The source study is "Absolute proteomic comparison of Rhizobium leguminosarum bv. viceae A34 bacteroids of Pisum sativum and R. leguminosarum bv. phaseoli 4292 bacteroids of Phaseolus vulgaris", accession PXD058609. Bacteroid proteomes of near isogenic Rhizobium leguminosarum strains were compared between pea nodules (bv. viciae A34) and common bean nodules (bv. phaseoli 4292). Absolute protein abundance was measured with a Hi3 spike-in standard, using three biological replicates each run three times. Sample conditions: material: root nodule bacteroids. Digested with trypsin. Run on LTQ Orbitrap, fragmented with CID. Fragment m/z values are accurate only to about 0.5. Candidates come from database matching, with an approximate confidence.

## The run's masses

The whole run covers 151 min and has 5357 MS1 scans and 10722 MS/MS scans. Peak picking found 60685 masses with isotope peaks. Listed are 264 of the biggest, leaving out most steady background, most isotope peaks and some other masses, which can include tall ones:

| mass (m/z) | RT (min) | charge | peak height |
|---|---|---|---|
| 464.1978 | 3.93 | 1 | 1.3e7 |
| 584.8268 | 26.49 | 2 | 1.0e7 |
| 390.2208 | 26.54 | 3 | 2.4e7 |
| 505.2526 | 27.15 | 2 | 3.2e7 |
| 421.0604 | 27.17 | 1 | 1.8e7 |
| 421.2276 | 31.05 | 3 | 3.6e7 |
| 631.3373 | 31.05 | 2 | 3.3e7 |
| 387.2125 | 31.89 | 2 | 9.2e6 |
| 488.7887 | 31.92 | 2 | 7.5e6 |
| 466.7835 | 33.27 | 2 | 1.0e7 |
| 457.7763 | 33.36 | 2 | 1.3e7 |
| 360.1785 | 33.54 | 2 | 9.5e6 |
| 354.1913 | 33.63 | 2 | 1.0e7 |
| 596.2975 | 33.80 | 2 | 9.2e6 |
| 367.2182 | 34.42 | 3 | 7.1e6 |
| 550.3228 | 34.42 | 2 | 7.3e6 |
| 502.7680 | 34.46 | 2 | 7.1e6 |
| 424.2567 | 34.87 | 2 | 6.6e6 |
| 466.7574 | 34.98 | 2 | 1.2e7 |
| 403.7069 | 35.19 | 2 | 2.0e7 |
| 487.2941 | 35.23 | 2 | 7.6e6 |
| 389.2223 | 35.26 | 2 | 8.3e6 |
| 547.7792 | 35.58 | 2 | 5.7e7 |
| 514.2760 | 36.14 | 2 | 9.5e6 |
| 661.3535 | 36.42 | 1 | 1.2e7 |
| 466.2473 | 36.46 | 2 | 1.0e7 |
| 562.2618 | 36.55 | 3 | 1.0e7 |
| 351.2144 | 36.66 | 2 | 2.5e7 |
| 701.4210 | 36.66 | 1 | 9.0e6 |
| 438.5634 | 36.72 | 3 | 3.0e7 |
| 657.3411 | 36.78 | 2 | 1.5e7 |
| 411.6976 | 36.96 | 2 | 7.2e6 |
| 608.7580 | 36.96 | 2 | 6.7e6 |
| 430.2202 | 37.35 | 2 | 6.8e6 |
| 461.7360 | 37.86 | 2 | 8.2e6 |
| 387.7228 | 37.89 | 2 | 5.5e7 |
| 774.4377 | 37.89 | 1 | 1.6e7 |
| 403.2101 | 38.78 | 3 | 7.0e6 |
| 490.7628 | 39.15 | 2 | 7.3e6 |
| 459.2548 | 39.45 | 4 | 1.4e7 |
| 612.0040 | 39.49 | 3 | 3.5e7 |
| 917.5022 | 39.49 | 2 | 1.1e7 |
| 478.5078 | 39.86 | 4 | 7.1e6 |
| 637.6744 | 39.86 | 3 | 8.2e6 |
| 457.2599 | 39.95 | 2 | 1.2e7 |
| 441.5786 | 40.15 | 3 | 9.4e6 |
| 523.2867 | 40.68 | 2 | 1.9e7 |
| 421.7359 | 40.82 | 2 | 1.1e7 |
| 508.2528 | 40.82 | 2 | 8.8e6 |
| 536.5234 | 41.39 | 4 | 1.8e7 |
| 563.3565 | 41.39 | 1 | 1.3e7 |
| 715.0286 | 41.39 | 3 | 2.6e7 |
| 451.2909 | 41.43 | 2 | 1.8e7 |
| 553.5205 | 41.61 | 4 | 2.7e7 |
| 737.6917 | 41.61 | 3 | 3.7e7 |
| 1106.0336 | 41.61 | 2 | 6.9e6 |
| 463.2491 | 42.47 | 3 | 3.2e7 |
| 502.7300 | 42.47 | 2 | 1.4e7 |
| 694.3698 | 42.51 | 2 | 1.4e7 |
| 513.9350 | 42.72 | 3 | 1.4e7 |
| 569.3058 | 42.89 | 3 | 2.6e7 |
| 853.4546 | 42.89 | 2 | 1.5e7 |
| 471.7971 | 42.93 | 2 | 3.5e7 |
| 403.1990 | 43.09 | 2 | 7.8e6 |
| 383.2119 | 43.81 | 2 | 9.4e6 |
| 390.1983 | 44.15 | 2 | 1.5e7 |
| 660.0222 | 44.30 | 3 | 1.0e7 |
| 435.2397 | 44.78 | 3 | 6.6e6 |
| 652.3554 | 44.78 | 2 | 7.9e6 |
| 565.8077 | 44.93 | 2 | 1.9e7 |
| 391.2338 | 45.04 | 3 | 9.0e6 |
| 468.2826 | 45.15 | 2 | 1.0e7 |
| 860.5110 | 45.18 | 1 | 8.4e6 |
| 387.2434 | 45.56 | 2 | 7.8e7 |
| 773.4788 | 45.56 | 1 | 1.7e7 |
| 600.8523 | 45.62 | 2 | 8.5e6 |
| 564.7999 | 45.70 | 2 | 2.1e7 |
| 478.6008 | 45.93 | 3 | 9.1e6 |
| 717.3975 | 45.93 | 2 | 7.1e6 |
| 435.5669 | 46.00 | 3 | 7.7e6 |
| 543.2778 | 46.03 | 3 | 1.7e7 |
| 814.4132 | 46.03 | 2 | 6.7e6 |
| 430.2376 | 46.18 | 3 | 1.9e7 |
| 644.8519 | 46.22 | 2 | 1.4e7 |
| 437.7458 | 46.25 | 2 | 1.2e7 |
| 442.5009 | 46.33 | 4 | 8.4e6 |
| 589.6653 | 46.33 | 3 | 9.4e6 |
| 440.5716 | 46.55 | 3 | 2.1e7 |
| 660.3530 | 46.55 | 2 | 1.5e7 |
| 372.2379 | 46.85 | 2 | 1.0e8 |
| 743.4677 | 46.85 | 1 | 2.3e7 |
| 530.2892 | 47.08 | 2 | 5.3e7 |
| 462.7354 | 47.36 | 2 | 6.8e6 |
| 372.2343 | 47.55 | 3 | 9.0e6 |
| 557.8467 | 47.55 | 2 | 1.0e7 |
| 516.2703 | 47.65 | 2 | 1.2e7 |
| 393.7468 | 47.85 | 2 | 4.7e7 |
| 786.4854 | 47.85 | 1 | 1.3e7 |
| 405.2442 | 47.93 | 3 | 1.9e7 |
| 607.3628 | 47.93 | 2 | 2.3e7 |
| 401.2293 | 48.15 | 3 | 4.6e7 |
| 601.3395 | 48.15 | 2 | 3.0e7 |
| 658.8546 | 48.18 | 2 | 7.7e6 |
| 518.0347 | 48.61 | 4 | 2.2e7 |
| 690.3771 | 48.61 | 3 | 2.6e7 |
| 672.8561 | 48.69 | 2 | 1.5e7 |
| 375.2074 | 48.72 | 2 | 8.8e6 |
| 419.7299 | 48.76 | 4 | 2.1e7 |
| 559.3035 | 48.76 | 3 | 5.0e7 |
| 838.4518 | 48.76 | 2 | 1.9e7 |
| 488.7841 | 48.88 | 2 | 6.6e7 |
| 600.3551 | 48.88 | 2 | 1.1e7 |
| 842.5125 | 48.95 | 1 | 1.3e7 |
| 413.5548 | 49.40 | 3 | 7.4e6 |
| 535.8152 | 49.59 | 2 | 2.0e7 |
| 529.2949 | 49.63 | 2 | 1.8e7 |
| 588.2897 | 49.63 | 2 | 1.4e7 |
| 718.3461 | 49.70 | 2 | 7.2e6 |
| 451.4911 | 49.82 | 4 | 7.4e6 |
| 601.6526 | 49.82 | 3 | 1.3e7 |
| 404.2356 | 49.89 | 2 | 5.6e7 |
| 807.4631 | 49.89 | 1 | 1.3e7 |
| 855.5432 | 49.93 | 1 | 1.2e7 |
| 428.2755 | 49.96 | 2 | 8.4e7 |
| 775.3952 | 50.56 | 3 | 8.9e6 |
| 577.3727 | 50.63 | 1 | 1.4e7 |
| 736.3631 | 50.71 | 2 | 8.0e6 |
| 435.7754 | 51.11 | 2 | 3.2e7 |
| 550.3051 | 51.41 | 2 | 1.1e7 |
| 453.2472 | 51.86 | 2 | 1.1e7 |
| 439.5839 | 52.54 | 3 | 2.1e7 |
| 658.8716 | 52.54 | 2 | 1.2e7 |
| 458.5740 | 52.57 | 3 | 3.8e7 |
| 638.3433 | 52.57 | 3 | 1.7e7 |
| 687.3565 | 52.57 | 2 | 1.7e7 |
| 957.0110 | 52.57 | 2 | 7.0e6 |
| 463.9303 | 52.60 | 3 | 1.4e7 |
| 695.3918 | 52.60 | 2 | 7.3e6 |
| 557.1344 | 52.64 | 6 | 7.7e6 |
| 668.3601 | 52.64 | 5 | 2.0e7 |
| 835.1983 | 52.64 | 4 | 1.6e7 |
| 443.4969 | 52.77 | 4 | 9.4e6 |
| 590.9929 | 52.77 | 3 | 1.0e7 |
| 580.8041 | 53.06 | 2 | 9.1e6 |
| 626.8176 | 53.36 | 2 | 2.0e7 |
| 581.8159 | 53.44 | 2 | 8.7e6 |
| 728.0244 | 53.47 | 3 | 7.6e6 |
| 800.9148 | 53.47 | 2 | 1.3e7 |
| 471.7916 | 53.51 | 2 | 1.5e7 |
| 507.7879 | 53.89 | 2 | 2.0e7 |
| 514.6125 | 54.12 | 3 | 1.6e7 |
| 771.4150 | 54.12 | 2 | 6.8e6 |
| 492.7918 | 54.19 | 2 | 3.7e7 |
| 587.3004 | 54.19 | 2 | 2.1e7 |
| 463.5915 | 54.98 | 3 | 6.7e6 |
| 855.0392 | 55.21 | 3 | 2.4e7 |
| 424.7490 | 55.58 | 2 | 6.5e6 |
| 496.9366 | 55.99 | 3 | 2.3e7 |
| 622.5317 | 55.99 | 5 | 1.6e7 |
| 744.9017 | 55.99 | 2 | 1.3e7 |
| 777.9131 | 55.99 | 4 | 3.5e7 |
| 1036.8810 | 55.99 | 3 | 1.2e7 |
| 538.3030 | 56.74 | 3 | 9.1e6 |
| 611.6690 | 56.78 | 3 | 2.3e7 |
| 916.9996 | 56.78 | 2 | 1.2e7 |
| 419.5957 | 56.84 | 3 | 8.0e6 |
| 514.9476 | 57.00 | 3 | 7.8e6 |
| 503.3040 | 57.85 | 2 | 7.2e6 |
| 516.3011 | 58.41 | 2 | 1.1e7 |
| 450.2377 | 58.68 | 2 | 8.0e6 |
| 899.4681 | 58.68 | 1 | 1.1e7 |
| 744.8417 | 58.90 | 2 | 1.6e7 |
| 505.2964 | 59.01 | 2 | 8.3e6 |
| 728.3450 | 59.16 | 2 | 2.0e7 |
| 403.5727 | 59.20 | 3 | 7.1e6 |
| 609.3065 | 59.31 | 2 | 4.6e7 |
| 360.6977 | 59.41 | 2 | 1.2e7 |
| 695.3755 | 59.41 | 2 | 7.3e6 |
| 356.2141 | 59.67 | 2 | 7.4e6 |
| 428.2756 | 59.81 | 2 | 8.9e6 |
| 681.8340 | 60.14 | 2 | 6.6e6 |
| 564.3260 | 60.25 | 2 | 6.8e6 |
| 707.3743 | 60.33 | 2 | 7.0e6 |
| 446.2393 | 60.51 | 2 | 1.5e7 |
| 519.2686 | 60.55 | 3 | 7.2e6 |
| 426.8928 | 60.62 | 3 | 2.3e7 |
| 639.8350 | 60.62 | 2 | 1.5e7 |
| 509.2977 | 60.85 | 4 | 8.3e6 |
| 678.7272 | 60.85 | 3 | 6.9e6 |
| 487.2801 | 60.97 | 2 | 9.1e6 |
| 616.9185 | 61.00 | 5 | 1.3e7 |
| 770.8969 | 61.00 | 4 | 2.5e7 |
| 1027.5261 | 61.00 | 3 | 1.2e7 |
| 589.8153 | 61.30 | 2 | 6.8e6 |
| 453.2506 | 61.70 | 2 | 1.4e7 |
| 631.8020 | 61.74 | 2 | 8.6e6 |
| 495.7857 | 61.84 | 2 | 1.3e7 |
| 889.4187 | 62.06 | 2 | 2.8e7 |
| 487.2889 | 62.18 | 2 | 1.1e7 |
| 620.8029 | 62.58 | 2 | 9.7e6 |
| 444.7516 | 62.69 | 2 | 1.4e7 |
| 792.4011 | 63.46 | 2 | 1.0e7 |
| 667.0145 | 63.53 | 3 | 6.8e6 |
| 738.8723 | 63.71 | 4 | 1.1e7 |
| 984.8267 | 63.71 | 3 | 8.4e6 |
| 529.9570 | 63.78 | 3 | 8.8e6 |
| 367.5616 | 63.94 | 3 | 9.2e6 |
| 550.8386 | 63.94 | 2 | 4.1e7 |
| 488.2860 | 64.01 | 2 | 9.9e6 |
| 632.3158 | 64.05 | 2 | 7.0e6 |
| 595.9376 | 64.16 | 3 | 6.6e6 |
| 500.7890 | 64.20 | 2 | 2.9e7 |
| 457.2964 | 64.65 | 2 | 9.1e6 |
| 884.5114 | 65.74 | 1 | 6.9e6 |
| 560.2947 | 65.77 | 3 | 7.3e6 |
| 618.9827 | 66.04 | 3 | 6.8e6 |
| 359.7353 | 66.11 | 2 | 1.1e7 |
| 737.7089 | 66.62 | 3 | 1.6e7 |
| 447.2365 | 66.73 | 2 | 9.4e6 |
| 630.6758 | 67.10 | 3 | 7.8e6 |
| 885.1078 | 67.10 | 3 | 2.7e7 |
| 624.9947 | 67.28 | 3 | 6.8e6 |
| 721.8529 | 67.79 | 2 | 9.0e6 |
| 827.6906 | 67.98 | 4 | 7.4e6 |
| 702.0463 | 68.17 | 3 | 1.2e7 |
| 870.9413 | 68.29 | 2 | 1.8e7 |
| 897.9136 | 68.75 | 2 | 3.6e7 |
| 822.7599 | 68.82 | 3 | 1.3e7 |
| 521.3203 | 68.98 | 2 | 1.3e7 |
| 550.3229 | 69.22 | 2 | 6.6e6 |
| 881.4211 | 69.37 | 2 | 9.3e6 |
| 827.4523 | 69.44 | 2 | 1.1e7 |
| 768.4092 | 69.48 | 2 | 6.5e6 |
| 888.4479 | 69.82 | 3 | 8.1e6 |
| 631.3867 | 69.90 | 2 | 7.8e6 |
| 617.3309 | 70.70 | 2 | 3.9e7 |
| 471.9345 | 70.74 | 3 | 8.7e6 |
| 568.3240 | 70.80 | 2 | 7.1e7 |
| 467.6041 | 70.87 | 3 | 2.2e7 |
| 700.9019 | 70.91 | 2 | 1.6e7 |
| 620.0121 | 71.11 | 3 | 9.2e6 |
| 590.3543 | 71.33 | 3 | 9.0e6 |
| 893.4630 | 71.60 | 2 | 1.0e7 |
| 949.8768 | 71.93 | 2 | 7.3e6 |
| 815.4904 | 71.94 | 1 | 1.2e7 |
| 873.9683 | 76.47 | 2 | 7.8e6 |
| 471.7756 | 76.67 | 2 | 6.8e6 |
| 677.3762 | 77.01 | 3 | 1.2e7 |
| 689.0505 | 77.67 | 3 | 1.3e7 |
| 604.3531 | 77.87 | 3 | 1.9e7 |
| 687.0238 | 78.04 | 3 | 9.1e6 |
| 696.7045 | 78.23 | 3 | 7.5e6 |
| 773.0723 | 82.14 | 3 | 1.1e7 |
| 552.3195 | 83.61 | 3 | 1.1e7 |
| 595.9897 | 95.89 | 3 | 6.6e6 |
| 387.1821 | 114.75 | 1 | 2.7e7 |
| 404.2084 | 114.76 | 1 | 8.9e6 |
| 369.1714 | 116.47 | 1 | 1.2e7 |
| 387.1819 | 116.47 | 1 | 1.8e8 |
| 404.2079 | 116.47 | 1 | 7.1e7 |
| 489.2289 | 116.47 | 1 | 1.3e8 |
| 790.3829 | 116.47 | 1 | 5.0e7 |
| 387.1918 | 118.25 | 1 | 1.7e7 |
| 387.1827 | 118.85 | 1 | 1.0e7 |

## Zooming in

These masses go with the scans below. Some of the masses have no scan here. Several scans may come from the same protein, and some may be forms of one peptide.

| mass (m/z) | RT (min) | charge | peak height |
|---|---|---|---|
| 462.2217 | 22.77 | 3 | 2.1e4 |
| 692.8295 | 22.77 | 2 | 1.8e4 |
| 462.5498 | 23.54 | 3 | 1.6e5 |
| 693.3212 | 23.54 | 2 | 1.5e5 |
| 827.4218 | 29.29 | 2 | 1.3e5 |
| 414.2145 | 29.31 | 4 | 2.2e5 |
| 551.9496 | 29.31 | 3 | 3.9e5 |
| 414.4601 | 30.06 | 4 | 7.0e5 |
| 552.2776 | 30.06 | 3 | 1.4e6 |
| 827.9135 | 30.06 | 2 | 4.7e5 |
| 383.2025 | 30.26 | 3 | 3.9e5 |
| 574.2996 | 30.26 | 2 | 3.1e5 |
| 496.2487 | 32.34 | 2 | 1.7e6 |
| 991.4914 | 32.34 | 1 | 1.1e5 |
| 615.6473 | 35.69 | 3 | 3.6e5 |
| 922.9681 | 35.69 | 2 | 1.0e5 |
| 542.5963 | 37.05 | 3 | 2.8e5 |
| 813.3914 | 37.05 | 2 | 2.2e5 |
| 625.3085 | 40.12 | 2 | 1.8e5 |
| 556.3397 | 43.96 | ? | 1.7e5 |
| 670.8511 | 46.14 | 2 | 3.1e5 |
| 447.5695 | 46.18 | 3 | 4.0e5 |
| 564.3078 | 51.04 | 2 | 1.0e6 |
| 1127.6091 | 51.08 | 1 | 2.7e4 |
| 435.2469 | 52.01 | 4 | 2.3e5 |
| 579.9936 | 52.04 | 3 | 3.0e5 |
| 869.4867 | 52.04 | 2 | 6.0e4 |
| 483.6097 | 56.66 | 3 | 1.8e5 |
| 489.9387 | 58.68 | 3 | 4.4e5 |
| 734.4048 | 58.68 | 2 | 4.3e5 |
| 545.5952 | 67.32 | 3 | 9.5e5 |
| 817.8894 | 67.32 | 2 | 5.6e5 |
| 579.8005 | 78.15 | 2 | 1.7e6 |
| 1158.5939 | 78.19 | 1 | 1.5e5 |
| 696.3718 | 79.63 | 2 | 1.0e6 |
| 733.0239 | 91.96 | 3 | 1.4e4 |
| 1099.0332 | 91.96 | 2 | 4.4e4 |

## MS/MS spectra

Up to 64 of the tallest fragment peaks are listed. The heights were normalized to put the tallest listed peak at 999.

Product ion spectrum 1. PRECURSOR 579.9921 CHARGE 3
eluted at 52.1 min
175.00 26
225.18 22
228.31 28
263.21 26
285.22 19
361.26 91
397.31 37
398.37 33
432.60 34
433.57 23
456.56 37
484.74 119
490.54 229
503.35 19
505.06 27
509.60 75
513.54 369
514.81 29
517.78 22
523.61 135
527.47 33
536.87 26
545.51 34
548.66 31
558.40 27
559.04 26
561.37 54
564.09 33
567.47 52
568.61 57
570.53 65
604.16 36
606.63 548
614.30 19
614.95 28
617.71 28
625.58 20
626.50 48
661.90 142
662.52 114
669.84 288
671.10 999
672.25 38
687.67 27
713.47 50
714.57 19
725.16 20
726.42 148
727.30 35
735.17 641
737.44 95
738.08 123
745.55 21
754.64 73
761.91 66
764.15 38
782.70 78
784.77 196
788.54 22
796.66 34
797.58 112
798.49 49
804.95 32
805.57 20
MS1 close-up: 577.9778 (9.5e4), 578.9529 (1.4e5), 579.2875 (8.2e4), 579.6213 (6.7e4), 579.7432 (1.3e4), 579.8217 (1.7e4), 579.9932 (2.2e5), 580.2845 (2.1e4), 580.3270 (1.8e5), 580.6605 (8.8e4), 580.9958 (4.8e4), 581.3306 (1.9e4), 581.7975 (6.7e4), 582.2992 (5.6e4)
Identified fragments: 175.00 [y1 +R], 513.54 [y9++], 606.63 [y11++ +GE], 671.10 [y12++ +E], 735.17 [y13++ +K], 490.54 [y13+++], 784.77 [y14++ +V], 523.61 [y14+++], 713.47 [b7], 797.58 [y7-NH3], 661.90 [y12-H2O++], 714.57 [b7 M+1], 798.49 [y7-NH3 M+1]
Peptide: GLVKEGENPLRVAAER, 0.99

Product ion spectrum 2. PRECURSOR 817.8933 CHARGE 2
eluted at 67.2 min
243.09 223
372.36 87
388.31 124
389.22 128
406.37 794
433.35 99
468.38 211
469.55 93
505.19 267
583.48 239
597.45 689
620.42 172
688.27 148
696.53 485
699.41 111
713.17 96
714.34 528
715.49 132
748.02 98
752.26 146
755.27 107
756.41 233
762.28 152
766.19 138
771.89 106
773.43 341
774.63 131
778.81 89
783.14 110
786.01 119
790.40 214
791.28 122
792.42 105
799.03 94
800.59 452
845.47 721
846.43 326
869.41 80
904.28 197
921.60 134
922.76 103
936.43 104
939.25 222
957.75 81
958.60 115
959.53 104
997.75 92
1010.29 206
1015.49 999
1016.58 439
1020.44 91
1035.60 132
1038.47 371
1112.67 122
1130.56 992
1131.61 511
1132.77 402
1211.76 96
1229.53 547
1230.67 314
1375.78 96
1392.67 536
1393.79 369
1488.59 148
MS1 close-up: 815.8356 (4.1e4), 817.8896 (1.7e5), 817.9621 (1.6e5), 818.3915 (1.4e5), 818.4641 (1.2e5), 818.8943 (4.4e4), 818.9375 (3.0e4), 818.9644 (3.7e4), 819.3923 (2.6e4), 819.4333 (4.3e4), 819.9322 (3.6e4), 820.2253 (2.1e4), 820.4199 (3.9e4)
Identified fragments: 468.38 [y4], 583.48 [y5 +D], 714.34 [y6 +M], 845.47 [y7 +M], 958.60 [y8 +L], 1015.49 [y9 +G], 1130.56 [y10 +D], 1229.53 [y11 +V], 1392.67 [y12 +Y], 243.09 [b2 +NQ], 406.37 [b3 +Y], 505.19 [b4 +V], 620.42 [b5 +D], 790.40 [b7 +GL], 1488.59 [b13], 388.31 [b3-H2O], 389.22 [b3-NH3], 715.49 [y6 M+1], 791.28 [b7 M+1], 846.43 [y7 M+1], 1016.58 [y9 M+1], 1131.61 [y10 M+1], 1230.67 [y11 M+1], 1393.79 [y12 M+1]
Peptide: NQYVDGLMMDAHLK, 0.99

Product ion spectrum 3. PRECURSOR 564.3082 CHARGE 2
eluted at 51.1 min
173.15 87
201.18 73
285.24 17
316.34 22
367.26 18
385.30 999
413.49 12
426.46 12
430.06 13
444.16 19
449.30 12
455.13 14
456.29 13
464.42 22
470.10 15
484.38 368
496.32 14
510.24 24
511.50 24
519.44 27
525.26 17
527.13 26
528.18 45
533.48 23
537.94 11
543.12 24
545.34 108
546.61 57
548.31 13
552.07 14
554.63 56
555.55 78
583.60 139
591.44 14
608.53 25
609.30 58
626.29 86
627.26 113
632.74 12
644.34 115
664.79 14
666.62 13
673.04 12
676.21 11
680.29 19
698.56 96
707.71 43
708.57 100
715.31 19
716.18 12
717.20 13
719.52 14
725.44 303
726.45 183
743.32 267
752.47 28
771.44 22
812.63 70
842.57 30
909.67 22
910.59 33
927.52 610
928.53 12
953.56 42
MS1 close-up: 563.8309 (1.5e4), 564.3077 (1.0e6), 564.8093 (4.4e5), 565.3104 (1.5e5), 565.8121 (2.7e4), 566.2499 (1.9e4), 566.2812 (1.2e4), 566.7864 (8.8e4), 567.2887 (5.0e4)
Identified fragments: 385.30 [y3 +PIR], 484.38 [y4 +V], 583.60 [y5 +V], 698.56 [y6 +D], 812.63 [y7 +N], 927.52 [y8 +D], 464.42 [y8++], 201.18 [b2 +TV], 316.34 [b3 +D], 545.34 [b5 +ND], 644.34 [b6 +V], 743.32 [b7 +V], 953.56 [b9 +PI], 909.67 [y8-H2O], 910.59 [y8-NH3], 528.18 [b5-NH3], 626.29 [b6-H2O], 627.26 [b6-NH3], 725.44 [b7-H2O], 173.15 [a2], 555.55 [precursor-H2O++], 726.45 [b7-H2O M+1], 928.53 [y8 M+1]
Peptide: TVDNDVVPIR, 0.99

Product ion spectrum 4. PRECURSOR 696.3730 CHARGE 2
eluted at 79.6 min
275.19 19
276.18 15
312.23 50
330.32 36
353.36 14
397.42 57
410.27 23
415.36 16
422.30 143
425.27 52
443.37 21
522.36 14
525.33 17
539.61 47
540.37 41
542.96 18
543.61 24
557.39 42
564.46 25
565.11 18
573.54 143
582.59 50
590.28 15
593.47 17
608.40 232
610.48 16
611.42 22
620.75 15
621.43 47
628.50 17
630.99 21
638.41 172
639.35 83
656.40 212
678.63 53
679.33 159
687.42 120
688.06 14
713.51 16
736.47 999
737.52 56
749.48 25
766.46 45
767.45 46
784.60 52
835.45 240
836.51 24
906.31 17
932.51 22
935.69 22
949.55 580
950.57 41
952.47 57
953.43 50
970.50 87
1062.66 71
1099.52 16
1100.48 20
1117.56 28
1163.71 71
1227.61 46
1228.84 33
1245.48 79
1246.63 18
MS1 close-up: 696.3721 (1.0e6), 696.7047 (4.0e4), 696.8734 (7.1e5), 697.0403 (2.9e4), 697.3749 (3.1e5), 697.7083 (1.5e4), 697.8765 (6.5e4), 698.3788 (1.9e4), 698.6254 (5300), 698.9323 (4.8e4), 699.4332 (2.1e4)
Identified fragments: 275.19 [y2 +QK], 422.30 [y3 +F], 608.40 [y4 +W], 679.33 [y5 +A], 736.47 [y6 +G], 835.45 [y7 +V], 949.55 [y8 +N], 1062.66 [y9 +I], 1163.71 [y10 +T], 582.59 [y10++], 330.32 [b3 +IDT], 443.37 [b4 +I], 557.39 [b5 +N], 656.40 [b6 +V], 784.60 [b8 +GA], 970.50 [b9 +W], 1117.56 [b10 +F], 932.51 [y8-NH3], 573.54 [y10-H2O++], 312.23 [b3-H2O], 425.27 [b4-H2O], 638.41 [b6-H2O], 766.46 [b8-H2O], 767.45 [b8-NH3], 952.47 [b9-H2O], 1227.61 [b11-H2O], 687.42 [precursor-H2O++], 737.52 [y6 M+1], 836.51 [y7 M+1], 950.57 [y8 M+1]
Peptide: IDTINVGAWFQK, 0.99

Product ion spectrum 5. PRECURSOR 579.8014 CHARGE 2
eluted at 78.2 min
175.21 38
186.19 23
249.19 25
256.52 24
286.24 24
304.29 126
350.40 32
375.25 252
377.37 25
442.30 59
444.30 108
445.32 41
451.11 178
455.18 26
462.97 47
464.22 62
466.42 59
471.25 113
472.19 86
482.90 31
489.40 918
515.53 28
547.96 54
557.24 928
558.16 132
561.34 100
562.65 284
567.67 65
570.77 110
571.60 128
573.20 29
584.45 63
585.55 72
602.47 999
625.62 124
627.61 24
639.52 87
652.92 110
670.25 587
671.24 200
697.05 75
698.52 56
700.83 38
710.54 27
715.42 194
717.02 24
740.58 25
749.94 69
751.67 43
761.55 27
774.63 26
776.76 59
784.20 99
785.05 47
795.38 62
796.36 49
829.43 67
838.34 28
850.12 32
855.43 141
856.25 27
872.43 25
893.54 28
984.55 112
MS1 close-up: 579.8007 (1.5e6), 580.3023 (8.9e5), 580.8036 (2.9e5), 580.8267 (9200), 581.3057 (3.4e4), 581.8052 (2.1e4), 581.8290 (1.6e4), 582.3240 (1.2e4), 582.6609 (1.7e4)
Identified fragments: 175.21 [y1 +R], 304.29 [y2 +E], 375.25 [y3 +A], 489.40 [y4 +N], 602.47 [y5 +L], 715.42 [y6 +L], 829.43 [y7 +N], 451.11 [y8++ +A], 444.30 [b4], 557.24 [b5 +L], 670.25 [b6 +L], 784.20 [b7 +N], 855.43 [b8 +A], 984.55 [b9 +E], 286.24 [y2-H2O], 471.25 [y4-H2O], 584.45 [y5-H2O], 698.52 [y6-NH3], 570.77 [precursor-H2O++], 445.32 [b4 M+1], 558.16 [b5 M+1], 671.24 [b6 M+1], 785.05 [b7 M+1], 856.25 [b8 M+1]
Peptide: (pyro)-QFANLLNAER, 0.99

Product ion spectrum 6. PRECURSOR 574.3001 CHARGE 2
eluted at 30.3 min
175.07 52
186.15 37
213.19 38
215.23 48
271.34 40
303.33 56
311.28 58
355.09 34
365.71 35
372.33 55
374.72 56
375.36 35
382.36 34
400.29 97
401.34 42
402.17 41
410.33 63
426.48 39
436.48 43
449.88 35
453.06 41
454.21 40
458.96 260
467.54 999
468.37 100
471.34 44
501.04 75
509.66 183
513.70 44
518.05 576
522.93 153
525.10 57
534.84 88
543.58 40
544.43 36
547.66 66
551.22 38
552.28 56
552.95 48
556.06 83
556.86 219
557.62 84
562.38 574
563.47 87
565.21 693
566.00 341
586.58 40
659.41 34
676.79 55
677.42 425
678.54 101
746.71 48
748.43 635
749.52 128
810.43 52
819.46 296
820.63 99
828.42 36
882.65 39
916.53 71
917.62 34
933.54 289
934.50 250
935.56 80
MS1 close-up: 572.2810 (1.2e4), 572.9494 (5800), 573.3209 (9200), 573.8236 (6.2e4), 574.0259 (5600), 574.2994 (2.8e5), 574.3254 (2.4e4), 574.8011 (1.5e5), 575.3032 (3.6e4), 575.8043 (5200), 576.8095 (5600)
Identified fragments: 175.07 [y1 +R], 303.33 [y2 +K], 562.38 [y4 +C(cam)V], 677.42 [y5 +D], 748.43 [y6 +A], 374.72 [y6++], 819.46 [y7 +A], 410.33 [y7++], 933.54 [y8 +N], 467.54 [y8++], 518.05 [y9++ +T], 215.23 [b2 +LT], 400.29 [b4 +NA], 471.34 [b5 +A], 659.41 [y5-H2O], 916.53 [y8-NH3], 311.28 [b3-H2O], 382.36 [b4-H2O], 828.42 [b8-NH3], 372.33 [a4], 565.21 [precursor-H2O++], 563.47 [y4 M+1], 678.54 [y5 M+1], 749.52 [y6 M+1], 820.63 [y7 M+1], 917.62 [y8-NH3 M+1]
Peptide: LTNAADC(cam)VKR, 0.99

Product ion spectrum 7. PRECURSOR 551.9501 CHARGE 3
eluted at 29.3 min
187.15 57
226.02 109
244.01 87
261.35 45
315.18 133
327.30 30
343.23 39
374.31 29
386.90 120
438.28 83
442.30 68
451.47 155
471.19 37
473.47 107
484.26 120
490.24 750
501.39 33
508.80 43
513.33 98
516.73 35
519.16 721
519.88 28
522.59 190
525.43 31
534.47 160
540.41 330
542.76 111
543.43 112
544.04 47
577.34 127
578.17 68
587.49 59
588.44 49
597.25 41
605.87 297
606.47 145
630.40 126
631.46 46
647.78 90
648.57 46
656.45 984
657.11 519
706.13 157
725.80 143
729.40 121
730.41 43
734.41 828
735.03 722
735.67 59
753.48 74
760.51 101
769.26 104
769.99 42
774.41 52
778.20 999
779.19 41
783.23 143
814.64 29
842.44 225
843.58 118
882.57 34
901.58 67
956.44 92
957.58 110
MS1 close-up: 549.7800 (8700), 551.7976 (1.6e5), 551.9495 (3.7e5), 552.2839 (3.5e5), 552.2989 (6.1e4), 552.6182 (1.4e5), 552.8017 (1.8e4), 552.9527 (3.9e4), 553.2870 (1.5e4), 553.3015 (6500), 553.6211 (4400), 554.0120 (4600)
Identified fragments: 473.47 [y4], 587.49 [y5 +N], 386.90 [y7++ +GQ], 901.58 [y8 +E], 451.47 [y8++], 508.80 [y9++ +D], 577.34 [y10++ +H], 605.87 [y11++ +G], 656.45 [y12++ +T], 438.28 [y12+++], 706.13 [y13++ +V], 734.41 [y14++ +G], 490.24 [y14+++], 778.20 [y15++ +S], 519.16 [y15+++], 187.15 [b2 +VS], 244.01 [b3 +G], 343.23 [b4 +V], 501.39 [b6 +TG], 753.48 [b8 +HD], 882.57 [b9 +E], 534.47 [b11++ +GQ], 315.18 [a4]
Peptide: VSGVTGHDEGQNGKLR, 0.99

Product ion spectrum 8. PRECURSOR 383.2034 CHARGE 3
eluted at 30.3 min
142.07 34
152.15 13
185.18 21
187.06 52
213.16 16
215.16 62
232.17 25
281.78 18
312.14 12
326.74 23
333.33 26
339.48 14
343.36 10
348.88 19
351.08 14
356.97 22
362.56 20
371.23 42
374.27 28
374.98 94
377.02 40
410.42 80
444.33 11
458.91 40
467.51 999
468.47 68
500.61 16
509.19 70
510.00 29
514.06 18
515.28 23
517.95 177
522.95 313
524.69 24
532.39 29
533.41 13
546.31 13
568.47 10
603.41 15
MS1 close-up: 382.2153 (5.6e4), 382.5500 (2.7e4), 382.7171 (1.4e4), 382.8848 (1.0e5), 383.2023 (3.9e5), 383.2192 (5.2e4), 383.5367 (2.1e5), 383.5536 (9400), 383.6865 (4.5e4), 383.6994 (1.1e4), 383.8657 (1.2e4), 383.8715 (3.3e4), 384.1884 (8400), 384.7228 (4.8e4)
Same neutral mass as scan 6, in a different charge state and at about the same time. The peaks in common include scan 6's b2, y6++, y7++, y8++ and y9++.
Identified fragments: 374.98 [y6++], 410.42 [y7++ +A], 467.51 [y8++ +N], 517.95 [y9++ +T], 215.16 [b2 +LT], 187.06 [a2]
Peptide: LTNAADC(cam)VKR, 0.99

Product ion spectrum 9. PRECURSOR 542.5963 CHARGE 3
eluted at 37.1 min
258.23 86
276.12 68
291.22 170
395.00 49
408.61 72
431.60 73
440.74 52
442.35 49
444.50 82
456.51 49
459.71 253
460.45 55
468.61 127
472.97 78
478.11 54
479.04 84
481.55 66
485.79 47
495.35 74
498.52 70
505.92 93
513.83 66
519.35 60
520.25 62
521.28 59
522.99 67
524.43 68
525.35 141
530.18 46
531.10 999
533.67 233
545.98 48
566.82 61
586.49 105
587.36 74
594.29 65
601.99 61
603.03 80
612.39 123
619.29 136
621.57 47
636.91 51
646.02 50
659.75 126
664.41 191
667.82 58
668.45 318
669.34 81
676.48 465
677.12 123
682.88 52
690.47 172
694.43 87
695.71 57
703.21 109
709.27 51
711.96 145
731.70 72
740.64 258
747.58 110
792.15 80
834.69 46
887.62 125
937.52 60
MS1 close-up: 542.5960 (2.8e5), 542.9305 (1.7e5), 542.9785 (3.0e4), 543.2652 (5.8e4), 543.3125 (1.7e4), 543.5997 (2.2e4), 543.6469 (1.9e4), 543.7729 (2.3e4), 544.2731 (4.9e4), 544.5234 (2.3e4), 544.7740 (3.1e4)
Identified fragments: 291.22 [y3 +SGK], 664.41 [y6 +QNM], 619.29 [b5], 690.47 [b6 +A], 747.58 [b7 +G], 545.98 [b10++ +SQQ], 603.03 [b11++ +N], 668.45 [b12++ +M], 711.96 [b13++ +S], 740.64 [b14++ +G], 519.35 [y5-NH3]
Peptide: RALDYAGSQQNMSGK, 0.99

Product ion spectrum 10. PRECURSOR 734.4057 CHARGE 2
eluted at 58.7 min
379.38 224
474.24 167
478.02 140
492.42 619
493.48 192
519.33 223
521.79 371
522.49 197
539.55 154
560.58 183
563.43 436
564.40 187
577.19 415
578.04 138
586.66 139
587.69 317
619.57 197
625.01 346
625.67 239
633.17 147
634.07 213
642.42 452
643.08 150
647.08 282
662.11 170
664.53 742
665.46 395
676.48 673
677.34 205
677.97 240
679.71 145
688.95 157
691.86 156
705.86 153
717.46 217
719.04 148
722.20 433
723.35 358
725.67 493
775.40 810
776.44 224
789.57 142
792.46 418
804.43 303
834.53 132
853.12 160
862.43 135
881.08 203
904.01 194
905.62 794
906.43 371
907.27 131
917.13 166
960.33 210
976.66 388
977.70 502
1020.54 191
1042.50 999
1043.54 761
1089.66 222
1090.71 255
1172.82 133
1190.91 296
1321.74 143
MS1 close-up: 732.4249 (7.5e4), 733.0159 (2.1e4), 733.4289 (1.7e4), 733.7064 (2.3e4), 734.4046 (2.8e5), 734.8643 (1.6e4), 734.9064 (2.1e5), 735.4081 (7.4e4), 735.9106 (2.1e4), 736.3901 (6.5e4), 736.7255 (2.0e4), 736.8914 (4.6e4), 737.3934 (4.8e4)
Identified fragments: 379.38 [y3 +TMK], 492.42 [y4 +I], 664.53 [y6 +GD], 792.46 [y7 +Q], 905.62 [y8 +I], 1042.50 [y9 +H], 521.79 [y9++], 642.42 [y11++ +LQ], 677.97 [y12++ +A], 563.43 [b5], 676.48 [b6 +I], 804.43 [b7 +Q], 976.66 [b9 +GD], 1089.66 [b10 +I], 1321.74 [b12 +TM], 1172.82 [b11-H2O], 725.67 [precursor-H2O++], 493.48 [y4 M+1], 564.40 [b5 M+1], 665.46 [y6 M+1], 677.34 [b6 M+1], 906.43 [y8 M+1], 1043.54 [y9 M+1]
Peptide: LALQHIQGDITMK, 0.99

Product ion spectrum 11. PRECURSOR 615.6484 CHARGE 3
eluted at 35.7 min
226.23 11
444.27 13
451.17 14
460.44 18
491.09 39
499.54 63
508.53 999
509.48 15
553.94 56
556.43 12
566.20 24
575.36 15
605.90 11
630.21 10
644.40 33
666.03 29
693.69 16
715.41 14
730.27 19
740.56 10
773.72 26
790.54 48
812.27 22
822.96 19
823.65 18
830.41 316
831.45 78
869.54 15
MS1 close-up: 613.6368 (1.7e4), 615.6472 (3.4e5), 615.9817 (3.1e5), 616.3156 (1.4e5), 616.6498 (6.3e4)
Identified fragments: 790.54 [y7], 508.53 [y9++ +PQ], 666.03 [y12++ +AED], 773.72 [y14++ +SK], 553.94 [y15+++ +L], 830.41 [b8], 499.54 [y9-H2O++], 831.45 [b8 M+1]
Peptide: ADLSKAEDPQSKDAIEK, 0.99

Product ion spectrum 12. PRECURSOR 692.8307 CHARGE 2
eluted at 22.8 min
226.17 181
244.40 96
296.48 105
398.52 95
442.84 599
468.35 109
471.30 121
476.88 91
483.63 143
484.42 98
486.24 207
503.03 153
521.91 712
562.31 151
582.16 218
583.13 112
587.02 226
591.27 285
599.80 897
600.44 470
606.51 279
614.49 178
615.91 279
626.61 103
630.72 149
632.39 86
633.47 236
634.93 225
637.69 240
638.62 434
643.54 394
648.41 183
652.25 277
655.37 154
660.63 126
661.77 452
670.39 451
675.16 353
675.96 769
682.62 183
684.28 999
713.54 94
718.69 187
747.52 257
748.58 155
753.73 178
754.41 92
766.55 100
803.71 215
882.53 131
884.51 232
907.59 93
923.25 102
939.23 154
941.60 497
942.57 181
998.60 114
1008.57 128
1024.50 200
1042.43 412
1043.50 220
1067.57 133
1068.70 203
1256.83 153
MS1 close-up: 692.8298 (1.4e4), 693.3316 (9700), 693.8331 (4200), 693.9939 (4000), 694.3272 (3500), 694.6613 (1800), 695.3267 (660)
Against scan 7, the neutral mass is about 269.18 Da lighter. Recurring here: that scan's b3 and b9. Shifted by that mass, divided by the ion's charge: that scan's y8 to 632.39 (y6 here), y10++ to 442.84 (y8++ here), y12++ to 521.91 (y10++ here), y14++ to 599.80 (y12++ here), y15++ to 643.54 (y13++ here).
Identified fragments: 632.39 [y6], 747.52 [y7 +D], 884.51 [y8 +H], 442.84 [y8++], 941.60 [y9 +G], 1042.43 [y10 +T], 521.91 [y10++], 599.80 [y12++ +GV], 643.54 [y13++ +S], 244.40 [b3 +VSG], 638.62 [b7], 882.53 [b9 +DE], 1067.57 [b11 +GQ], 614.49 [y6-H2O], 684.28 [precursor-H2O++], 748.58 [y7 M+1], 942.57 [y9 M+1], 1043.50 [y10 M+1]
Peptide: VSGVTGHDEGQNGK, 0.99

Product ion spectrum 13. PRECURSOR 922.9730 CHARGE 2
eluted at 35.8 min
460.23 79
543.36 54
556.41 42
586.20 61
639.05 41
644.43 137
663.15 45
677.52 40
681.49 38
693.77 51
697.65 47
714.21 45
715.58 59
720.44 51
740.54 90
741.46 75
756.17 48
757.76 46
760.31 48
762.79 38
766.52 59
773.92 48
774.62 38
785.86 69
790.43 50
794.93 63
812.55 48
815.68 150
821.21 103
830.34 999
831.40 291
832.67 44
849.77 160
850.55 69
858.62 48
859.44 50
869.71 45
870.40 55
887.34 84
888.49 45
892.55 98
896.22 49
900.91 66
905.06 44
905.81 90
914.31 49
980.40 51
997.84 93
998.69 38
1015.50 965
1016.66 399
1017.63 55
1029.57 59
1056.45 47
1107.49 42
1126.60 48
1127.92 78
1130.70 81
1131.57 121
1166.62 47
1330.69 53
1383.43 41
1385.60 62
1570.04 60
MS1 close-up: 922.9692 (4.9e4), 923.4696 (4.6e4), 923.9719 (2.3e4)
Identified fragments: 460.23 [y4], 790.43 [y7 +SKD], 1015.50 [y9 +PQ], 1130.70 [y10 +D], 1330.69 [y12 +AE], 887.34 [y16++], 586.20 [b6], 830.34 [b8 +ED], 1385.60 [b13], 849.77 [b16++ +AIE], 831.40 [b8 M+1], 1016.66 [y9 M+1]
Peptide: ADLSKAEDPQSKDAIEK, 0.99

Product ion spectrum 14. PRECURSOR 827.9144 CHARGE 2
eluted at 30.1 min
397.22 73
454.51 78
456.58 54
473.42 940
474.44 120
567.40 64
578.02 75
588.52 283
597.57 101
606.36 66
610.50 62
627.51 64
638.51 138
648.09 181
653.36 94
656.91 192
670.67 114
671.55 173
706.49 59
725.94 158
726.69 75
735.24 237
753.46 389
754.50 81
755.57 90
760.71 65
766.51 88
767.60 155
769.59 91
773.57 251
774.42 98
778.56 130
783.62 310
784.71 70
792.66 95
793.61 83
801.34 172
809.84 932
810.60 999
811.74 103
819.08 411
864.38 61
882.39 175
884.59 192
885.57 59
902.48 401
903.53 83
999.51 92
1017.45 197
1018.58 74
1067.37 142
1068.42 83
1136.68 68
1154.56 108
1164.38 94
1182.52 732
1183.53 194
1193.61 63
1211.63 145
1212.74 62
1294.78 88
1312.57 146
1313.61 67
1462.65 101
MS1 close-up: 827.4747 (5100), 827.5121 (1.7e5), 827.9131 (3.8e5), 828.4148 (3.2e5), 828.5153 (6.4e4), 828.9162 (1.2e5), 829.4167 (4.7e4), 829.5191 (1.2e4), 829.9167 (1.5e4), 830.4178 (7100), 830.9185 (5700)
Relative to scan 7, this peptide measures about 0.99 Da heavier. Recurring here: that scan's b8, b9, y4, y11++, y12++, y13++ and y15++.
Identified fragments: 473.42 [y4], 588.52 [y5 +N(deam)], 773.57 [y7 +GQ], 902.48 [y8 +E], 1017.45 [y9 +D], 1154.56 [y10 +H], 578.02 [y10++], 1211.63 [y11 +G], 606.36 [y11++], 1312.57 [y12 +T], 656.91 [y12++], 706.49 [y13++ +V], 778.56 [y15++ +SG], 638.51 [b7], 753.46 [b8 +D], 882.39 [b9 +E], 1067.37 [b11 +GQ], 1182.52 [b12 +N(deam)], 755.57 [y7-H2O], 999.51 [y9-H2O], 1136.68 [y10-H2O], 1193.61 [y11-H2O], 769.59 [y15-H2O++], 864.38 [b9-H2O], 1462.65 [b15-H2O], 610.50 [a7], 735.24 [b8-H2O or y14++], 819.08 [precursor-H2O++], 474.44 [y4 M+1], 754.50 [b8 M+1], 774.42 [y7 M+1], 903.53 [y8 M+1], 1018.58 [y9 M+1], 1068.42 [b11 M+1], 1183.53 [b12 M+1], 1212.74 [y11 M+1], 1313.61 [y12 M+1]
Peptide: VSGVTGHDEGQN(deam)GKLR, 0.99

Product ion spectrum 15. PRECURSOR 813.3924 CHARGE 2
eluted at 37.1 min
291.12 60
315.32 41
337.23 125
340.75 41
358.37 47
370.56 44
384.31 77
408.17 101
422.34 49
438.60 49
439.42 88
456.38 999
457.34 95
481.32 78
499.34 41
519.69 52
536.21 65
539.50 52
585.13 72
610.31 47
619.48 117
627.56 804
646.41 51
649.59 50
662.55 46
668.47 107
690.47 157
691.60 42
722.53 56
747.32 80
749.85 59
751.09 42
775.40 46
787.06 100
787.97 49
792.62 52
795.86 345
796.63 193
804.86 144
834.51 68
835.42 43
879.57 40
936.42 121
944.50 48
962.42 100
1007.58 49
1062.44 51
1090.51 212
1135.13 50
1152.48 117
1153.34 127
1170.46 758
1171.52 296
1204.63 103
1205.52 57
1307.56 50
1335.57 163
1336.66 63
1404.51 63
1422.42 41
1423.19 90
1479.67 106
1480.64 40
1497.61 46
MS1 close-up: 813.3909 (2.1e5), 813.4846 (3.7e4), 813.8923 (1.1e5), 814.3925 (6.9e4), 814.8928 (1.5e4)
Same neutral mass as scan 9, in a different charge state and at about the same time. The peaks in common include scan 9's b5, b6, b7, b12++ and y3.
Identified fragments: 291.12 [y3 +SGK], 422.34 [y4 +M], 536.21 [y5 +N], 879.57 [y8 +SQQ], 936.42 [y9 +G], 1007.58 [y10 +A], 1170.46 [y11 +Y], 456.38 [b4], 619.48 [b5 +Y], 690.47 [b6 +A], 747.32 [b7 +G], 834.51 [b8 +S], 962.42 [b9 +Q], 1090.51 [b10 +Q], 1204.63 [b11 +N], 1335.57 [b12 +M], 668.47 [b12++], 1479.67 [b14 +SG], 646.41 [y6-H2O], 775.40 [y7-NH3], 1152.48 [y11-H2O], 439.42 [b4-NH3], 944.50 [b9-H2O], 1404.51 [b13-H2O], 662.55 [a6], 1062.44 [a10], 1307.56 [a12], 457.34 [b4 M+1], 691.60 [b6 M+1], 835.42 [b8 M+1], 1171.52 [y11 M+1], 1205.52 [b11 M+1], 1336.66 [b12 M+1], 1480.64 [b14 M+1]
Peptide: RALDYAGSQQNMSGK, 0.99

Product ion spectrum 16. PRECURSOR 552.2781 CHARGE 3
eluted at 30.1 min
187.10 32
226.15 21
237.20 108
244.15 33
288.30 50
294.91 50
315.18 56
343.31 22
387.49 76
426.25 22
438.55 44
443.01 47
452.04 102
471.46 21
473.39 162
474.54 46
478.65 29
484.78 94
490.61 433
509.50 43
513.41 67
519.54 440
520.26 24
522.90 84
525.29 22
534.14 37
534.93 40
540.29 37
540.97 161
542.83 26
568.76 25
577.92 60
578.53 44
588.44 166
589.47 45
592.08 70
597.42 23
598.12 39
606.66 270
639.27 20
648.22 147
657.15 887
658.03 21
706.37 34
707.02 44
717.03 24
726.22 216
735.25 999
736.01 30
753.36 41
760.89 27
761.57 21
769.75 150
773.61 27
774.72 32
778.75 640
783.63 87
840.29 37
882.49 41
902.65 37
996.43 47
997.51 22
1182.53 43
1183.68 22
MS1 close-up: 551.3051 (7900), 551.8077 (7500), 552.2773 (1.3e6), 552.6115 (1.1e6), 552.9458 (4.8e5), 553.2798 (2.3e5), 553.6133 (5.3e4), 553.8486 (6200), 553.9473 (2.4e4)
The same neutral mass as scan 14, in a different charge state and at about the same time. The peaks in common include scan 14's y5, y7, y8, y10++, y11++, y12++, y13++ and y15++.
Identified fragments: 288.30 [y2 +LR], 473.39 [y4 +GK], 237.20 [y4++], 588.44 [y5 +N(deam)], 773.61 [y7 +GQ], 902.65 [y8 +E], 452.04 [y8++], 509.50 [y9++ +D], 577.92 [y10++ +H], 606.66 [y11++ +G], 657.15 [y12++ +T], 706.37 [y13++ +V], 735.25 [y14++ +G], 490.61 [y14+++], 778.75 [y15++ +S], 519.54 [y15+++], 187.10 [b2 +VS], 244.15 [b3 +G], 343.31 [b4 +V], 753.36 [b8], 882.49 [b9 +E], 1182.53 [b12 +GQN(deam)], 592.08 [b12++], 726.22 [y14-H2O++], 226.15 [b3-H2O], 426.25 [b5-H2O], 648.22 [y12-H2O++ or y12-NH3++], 769.75 [y15-H2O++ or y15-NH3++], 474.54 [y4 M+1], 589.47 [y5 M+1], 1183.68 [b12 M+1]
Peptide: VSGVTGHDEGQN(deam)GKLR, 0.99

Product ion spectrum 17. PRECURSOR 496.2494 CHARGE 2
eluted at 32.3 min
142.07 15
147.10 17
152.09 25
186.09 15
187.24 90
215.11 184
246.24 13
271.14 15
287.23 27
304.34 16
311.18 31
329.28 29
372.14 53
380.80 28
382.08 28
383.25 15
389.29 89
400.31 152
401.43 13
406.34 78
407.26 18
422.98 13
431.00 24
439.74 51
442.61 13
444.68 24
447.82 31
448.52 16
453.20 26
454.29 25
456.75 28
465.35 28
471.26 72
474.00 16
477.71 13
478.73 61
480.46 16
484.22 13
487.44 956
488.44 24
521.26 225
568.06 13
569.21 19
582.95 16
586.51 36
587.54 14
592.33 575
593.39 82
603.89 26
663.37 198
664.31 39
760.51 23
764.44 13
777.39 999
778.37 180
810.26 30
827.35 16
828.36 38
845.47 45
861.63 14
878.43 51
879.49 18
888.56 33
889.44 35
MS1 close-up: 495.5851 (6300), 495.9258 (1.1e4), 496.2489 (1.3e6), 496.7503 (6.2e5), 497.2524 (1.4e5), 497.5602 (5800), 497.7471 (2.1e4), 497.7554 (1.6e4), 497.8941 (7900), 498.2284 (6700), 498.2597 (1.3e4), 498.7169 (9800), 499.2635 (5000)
Compared with scan 6, the neutral mass is about 156.10 Da lighter. Recurring here: scan 6's b2, b4 and b5. Shifted by that mass: that scan's y4 to 406.34 (y3 here), y5 to 521.26 (y4 here), y6 to 592.33 (y5 here), y7 to 663.37 (y6 here), y8 to 777.39 (y7 here).
Identified fragments: 246.24 [y2 +VK], 406.34 [y3 +C(cam)], 521.26 [y4 +D], 592.33 [y5 +A], 663.37 [y6 +A], 777.39 [y7 +N], 878.43 [y8 +T], 439.74 [y8++], 215.11 [b2 +LT], 329.28 [b3 +N], 400.31 [b4 +A], 471.26 [b5 +A], 845.47 [b8 +DC(cam)V], 311.18 [b3-H2O], 453.20 [b5-H2O], 828.36 [b8-NH3], 187.24 [a2], 389.29 [y7++ or y3-NH3], 487.44 [precursor-H2O++], 401.43 [b4 M+1], 407.26 [y3 M+1], 593.39 [y5 M+1], 664.31 [y6 M+1], 778.37 [y7 M+1], 879.49 [y8 M+1]
Peptide: LTNAADC(cam)VK, 0.99

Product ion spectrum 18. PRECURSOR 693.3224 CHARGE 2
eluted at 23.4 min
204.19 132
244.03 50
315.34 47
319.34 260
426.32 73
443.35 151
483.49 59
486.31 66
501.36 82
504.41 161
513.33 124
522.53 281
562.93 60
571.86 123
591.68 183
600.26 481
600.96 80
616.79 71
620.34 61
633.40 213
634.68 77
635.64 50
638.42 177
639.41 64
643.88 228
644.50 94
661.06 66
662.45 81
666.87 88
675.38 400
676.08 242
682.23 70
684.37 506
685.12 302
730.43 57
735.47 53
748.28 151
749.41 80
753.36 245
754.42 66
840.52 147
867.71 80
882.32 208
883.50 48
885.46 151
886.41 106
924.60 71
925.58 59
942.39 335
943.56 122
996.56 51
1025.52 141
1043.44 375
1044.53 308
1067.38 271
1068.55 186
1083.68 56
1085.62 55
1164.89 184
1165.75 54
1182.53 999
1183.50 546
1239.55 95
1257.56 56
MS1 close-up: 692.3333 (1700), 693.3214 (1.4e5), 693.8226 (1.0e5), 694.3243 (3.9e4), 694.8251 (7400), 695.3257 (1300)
Compared with scan 12, the neutral mass is about 0.98 Da heavier. Recurring here: scan 12's b3, b7, b9, b11, y12++ and y13++.
Identified fragments: 204.19 [y2 +GK], 319.34 [y3 +N(deam)], 504.41 [y5 +GQ], 633.40 [y6 +E], 748.28 [y7 +D], 885.46 [y8 +H], 443.35 [y8++], 942.39 [y9 +G], 1043.44 [y10 +T], 522.53 [y10++], 571.86 [y11++ +V], 600.26 [y12++ +G], 643.88 [y13++ +S], 244.03 [b3 +VSG], 501.36 [b6 +VTG], 638.42 [b7 +H], 753.36 [b8 +D], 882.32 [b9 +E], 1067.38 [b11 +GQ], 1182.53 [b12 +N(deam)], 1239.55 [b13 +G], 486.31 [y5-H2O], 730.43 [y7-H2O], 1025.52 [y10-H2O], 513.33 [y10-H2O++], 426.32 [b5-H2O], 620.34 [b7-H2O], 735.47 [b8-H2O], 315.34 [a4], 684.37 [precursor-H2O++], 639.41 [b7 M+1], 749.41 [y7 M+1], 754.42 [b8 M+1], 883.50 [b9 M+1], 886.41 [y8 M+1], 943.56 [y9 M+1], 1044.53 [y10 M+1], 1068.55 [b11 M+1], 1183.50 [b12 M+1]
Peptide: VSGVTGHDEGQN(deam)GK, 0.99

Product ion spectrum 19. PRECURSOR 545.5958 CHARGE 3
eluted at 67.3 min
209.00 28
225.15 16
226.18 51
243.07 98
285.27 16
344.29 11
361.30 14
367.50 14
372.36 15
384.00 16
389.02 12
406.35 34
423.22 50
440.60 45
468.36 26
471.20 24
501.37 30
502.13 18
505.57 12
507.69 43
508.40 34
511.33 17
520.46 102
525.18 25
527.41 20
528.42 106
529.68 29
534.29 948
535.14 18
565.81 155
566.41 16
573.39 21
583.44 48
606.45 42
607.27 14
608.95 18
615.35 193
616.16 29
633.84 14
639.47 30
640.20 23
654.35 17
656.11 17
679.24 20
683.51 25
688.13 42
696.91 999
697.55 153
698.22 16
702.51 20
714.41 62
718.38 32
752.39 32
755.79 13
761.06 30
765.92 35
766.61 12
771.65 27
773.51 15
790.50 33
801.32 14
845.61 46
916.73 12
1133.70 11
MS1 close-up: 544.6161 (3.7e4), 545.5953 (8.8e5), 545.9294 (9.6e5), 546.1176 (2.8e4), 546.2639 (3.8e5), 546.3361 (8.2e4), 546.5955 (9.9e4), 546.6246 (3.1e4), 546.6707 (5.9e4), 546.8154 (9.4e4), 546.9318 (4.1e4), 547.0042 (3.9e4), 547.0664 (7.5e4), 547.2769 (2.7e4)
Same neutral mass as scan 2, in a different charge state and at about the same time. Shared peaks include scan 2's b2, b3, b7, y4, y5, y6 and y7.
Identified fragments: 468.36 [y4], 583.44 [y5 +D], 714.41 [y6 +M], 845.61 [y7 +M], 423.22 [y7++], 508.40 [y9++ +GL], 565.81 [y10++ +D], 615.35 [y11++ +V], 696.91 [y12++ +Y], 761.06 [y13++ +Q], 243.07 [b2 +NQ], 406.35 [b3 +Y], 790.50 [b7], 606.45 [y11-H2O++], 226.18 [b2-NH3]
Peptide: NQYVDGLMMDAHLK, 0.99

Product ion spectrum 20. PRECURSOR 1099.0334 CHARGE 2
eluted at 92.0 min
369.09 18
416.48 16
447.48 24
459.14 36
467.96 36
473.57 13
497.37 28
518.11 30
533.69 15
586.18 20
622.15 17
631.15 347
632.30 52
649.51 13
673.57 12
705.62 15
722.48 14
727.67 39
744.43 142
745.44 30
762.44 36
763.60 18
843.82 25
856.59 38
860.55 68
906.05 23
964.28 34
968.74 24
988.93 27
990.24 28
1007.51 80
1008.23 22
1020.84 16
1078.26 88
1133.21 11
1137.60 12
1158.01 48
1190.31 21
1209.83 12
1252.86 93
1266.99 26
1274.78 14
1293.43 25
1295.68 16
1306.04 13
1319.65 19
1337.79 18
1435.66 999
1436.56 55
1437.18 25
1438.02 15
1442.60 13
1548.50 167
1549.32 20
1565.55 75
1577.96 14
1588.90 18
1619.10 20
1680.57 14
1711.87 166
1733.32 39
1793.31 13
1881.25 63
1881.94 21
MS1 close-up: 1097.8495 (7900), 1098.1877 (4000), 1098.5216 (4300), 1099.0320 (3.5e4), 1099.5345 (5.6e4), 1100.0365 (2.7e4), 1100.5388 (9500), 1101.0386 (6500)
Identified fragments: 860.55 [y8], 1007.51 [y9 +F], 1435.66 [y13], 1711.87 [y15 +YL], 856.59 [y15++], 906.05 [y16++ +V], 1881.94 [y17 +A], 762.44 [b7], 631.15 [b6-H2O], 744.43 [b7-H2O], 1319.65 [b12-H2O], 763.60 [b7 M+1], 1436.56 [y13 M+1]
Peptide: SIDAVYLPEMAFDLDAEAAR, 0.99

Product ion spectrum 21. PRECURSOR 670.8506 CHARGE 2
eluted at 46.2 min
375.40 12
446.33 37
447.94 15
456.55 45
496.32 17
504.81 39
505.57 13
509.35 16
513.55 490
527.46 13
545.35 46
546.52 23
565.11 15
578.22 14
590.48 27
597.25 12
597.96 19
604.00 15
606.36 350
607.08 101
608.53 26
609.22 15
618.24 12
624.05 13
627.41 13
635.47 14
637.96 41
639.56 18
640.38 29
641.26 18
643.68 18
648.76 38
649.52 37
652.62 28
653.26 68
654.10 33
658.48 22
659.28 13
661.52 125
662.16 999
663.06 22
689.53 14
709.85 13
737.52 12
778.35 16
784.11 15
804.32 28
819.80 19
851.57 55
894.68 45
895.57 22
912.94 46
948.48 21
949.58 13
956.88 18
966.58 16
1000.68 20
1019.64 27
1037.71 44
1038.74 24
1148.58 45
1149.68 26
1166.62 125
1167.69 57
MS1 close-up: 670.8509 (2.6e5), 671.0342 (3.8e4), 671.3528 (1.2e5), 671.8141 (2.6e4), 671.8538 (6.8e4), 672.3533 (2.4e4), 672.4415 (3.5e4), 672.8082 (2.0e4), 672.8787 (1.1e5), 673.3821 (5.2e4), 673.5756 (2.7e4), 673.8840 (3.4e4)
Identified fragments: 446.33 [y4], 545.35 [y5 +V], 513.55 [y9++], 606.36 [y11++ +GE], 640.38 [b6], 895.57 [b8 +RV], 1037.71 [b10 +AA], 1166.62 [b11 +E], 894.68 [y8-NH3], 948.48 [b9-H2O], 1019.64 [b10-H2O], 1148.58 [b11-H2O], 662.16 [precursor-H2O++], 1038.74 [b10 M+1], 1167.69 [b11 M+1]
Peptide: EGENPLRVAAER, 0.99

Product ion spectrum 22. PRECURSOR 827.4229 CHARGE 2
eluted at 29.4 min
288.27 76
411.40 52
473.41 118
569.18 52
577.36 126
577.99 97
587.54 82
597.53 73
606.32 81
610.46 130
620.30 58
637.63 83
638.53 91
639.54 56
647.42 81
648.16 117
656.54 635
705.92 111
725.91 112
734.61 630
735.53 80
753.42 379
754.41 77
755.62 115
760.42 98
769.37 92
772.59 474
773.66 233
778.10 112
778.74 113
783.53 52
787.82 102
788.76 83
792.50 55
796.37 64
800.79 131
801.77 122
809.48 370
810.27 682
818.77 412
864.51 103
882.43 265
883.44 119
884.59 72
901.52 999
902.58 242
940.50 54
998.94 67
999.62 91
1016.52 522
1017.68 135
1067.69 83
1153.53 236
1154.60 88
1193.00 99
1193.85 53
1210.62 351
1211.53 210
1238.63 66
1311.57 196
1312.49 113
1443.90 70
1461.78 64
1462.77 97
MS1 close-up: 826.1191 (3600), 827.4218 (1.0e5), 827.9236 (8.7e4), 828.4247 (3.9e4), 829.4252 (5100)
Same neutral mass as scan 7, at another charge and at about the same time. The peaks in common include scan 7's y4, y5, y8, y10++, y12++, y13++, y14++ and y15++.
Identified fragments: 288.27 [y2 +LR], 473.41 [y4 +GK], 587.54 [y5 +N], 772.59 [y7 +GQ], 901.52 [y8 +E], 1016.52 [y9 +D], 1153.53 [y10 +H], 577.36 [y10++], 1210.62 [y11 +G], 1311.57 [y12 +T], 656.54 [y12++], 705.92 [y13++ +V], 734.61 [y14++ +G], 778.10 [y15++ +S], 753.42 [b8], 882.43 [b9 +E], 1238.63 [b13], 647.42 [y12-H2O++], 620.30 [b7-H2O], 864.51 [b9-H2O], 1461.78 [b15-H2O], 1462.77 [b15-NH3], 818.77 [precursor-H2O++], 773.66 [y7 M+1], 883.44 [b9 M+1], 902.58 [y8 M+1], 1017.68 [y9 M+1], 1154.60 [y10 M+1], 1211.53 [y11 M+1], 1312.49 [y12 M+1]
Peptide: VSGVTGHDEGQNGKLR, 0.99

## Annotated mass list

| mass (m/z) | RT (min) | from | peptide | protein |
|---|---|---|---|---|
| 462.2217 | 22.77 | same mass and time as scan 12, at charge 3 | VSGVTGHDEGQNGK | pfp |
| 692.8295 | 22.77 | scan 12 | VSGVTGHDEGQNGK | pfp |
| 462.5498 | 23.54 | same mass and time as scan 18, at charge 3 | VSGVTGHDEGQN(deam)GK | pfp |
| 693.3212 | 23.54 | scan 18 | VSGVTGHDEGQN(deam)GK | pfp |
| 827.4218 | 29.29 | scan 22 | VSGVTGHDEGQNGKLR | pfp |
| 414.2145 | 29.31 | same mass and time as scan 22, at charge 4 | VSGVTGHDEGQNGKLR | pfp |
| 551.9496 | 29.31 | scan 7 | VSGVTGHDEGQNGKLR | pfp |
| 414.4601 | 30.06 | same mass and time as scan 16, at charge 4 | VSGVTGHDEGQN(deam)GKLR | pfp |
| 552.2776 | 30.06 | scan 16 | VSGVTGHDEGQN(deam)GKLR | pfp |
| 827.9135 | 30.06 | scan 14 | VSGVTGHDEGQN(deam)GKLR | pfp |
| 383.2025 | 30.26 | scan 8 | LTNAADC(cam)VKR | pfp |
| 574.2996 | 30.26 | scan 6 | LTNAADC(cam)VKR | pfp |
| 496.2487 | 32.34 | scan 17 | LTNAADC(cam)VK | pfp |
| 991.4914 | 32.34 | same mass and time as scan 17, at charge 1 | LTNAADC(cam)VK | pfp |
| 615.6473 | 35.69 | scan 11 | ADLSKAEDPQSKDAIEK | YdgA family protein (A0A4Q8XXE8) |
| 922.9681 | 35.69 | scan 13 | ADLSKAEDPQSKDAIEK | YdgA family protein (A0A4Q8XXE8) |
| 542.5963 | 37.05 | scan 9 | RALDYAGSQQNMSGK | YdgA family protein (A0A4Q8XXE8) |
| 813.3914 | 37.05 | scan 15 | RALDYAGSQQNMSGK | YdgA family protein (A0A4Q8XXE8) |
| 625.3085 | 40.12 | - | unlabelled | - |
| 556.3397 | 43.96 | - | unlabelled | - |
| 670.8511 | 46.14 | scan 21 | EGENPLRVAAER | pfp |
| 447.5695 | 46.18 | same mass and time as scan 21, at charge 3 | EGENPLRVAAER | pfp |
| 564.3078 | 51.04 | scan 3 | TVDNDVVPIR | pfp |
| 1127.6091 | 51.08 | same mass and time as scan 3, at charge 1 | TVDNDVVPIR | pfp |
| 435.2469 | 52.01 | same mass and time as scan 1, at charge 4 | GLVKEGENPLRVAAER | pfp |
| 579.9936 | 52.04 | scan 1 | GLVKEGENPLRVAAER | pfp |
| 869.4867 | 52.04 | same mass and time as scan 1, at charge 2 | GLVKEGENPLRVAAER | pfp |
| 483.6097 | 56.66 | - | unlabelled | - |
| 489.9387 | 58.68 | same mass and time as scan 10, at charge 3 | LALQHIQGDITMK | YdgA family protein (A0A4Q8XXE8) |
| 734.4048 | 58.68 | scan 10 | LALQHIQGDITMK | YdgA family protein (A0A4Q8XXE8) |
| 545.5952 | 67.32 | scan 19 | NQYVDGLMMDAHLK | pfp |
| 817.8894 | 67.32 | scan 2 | NQYVDGLMMDAHLK | pfp |
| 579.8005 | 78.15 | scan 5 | (pyro)-QFANLLNAER | pfp |
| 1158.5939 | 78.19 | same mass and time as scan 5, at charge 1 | (pyro)-QFANLLNAER | pfp |
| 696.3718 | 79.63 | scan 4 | IDTINVGAWFQK | pfp |
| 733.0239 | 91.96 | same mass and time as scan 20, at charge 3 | SIDAVYLPEMAFDLDAEAAR | pfp |
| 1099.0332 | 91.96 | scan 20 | SIDAVYLPEMAFDLDAEAAR | pfp |

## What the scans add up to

- Scans 1, 2, 3, 4, 5, 6, 7, 8, 12, 14, 16, 17, 18, 19, 20, 21 and 22: 11 peptides of Pyrophosphate--fructose 6-phosphate 1-phosphotransferase (pfp, A0A444I952). These scans cover residues 82-107, 150-159, 217-250, 295-316 and 354-369 of its 403 residues.
- Scans 9, 10, 11, 13 and 15: 3 peptides of YdgA family protein (ELI03_06460, A0A4Q8XXE8). These scans cover residues 184-213 and 303-317 of its 395 residues.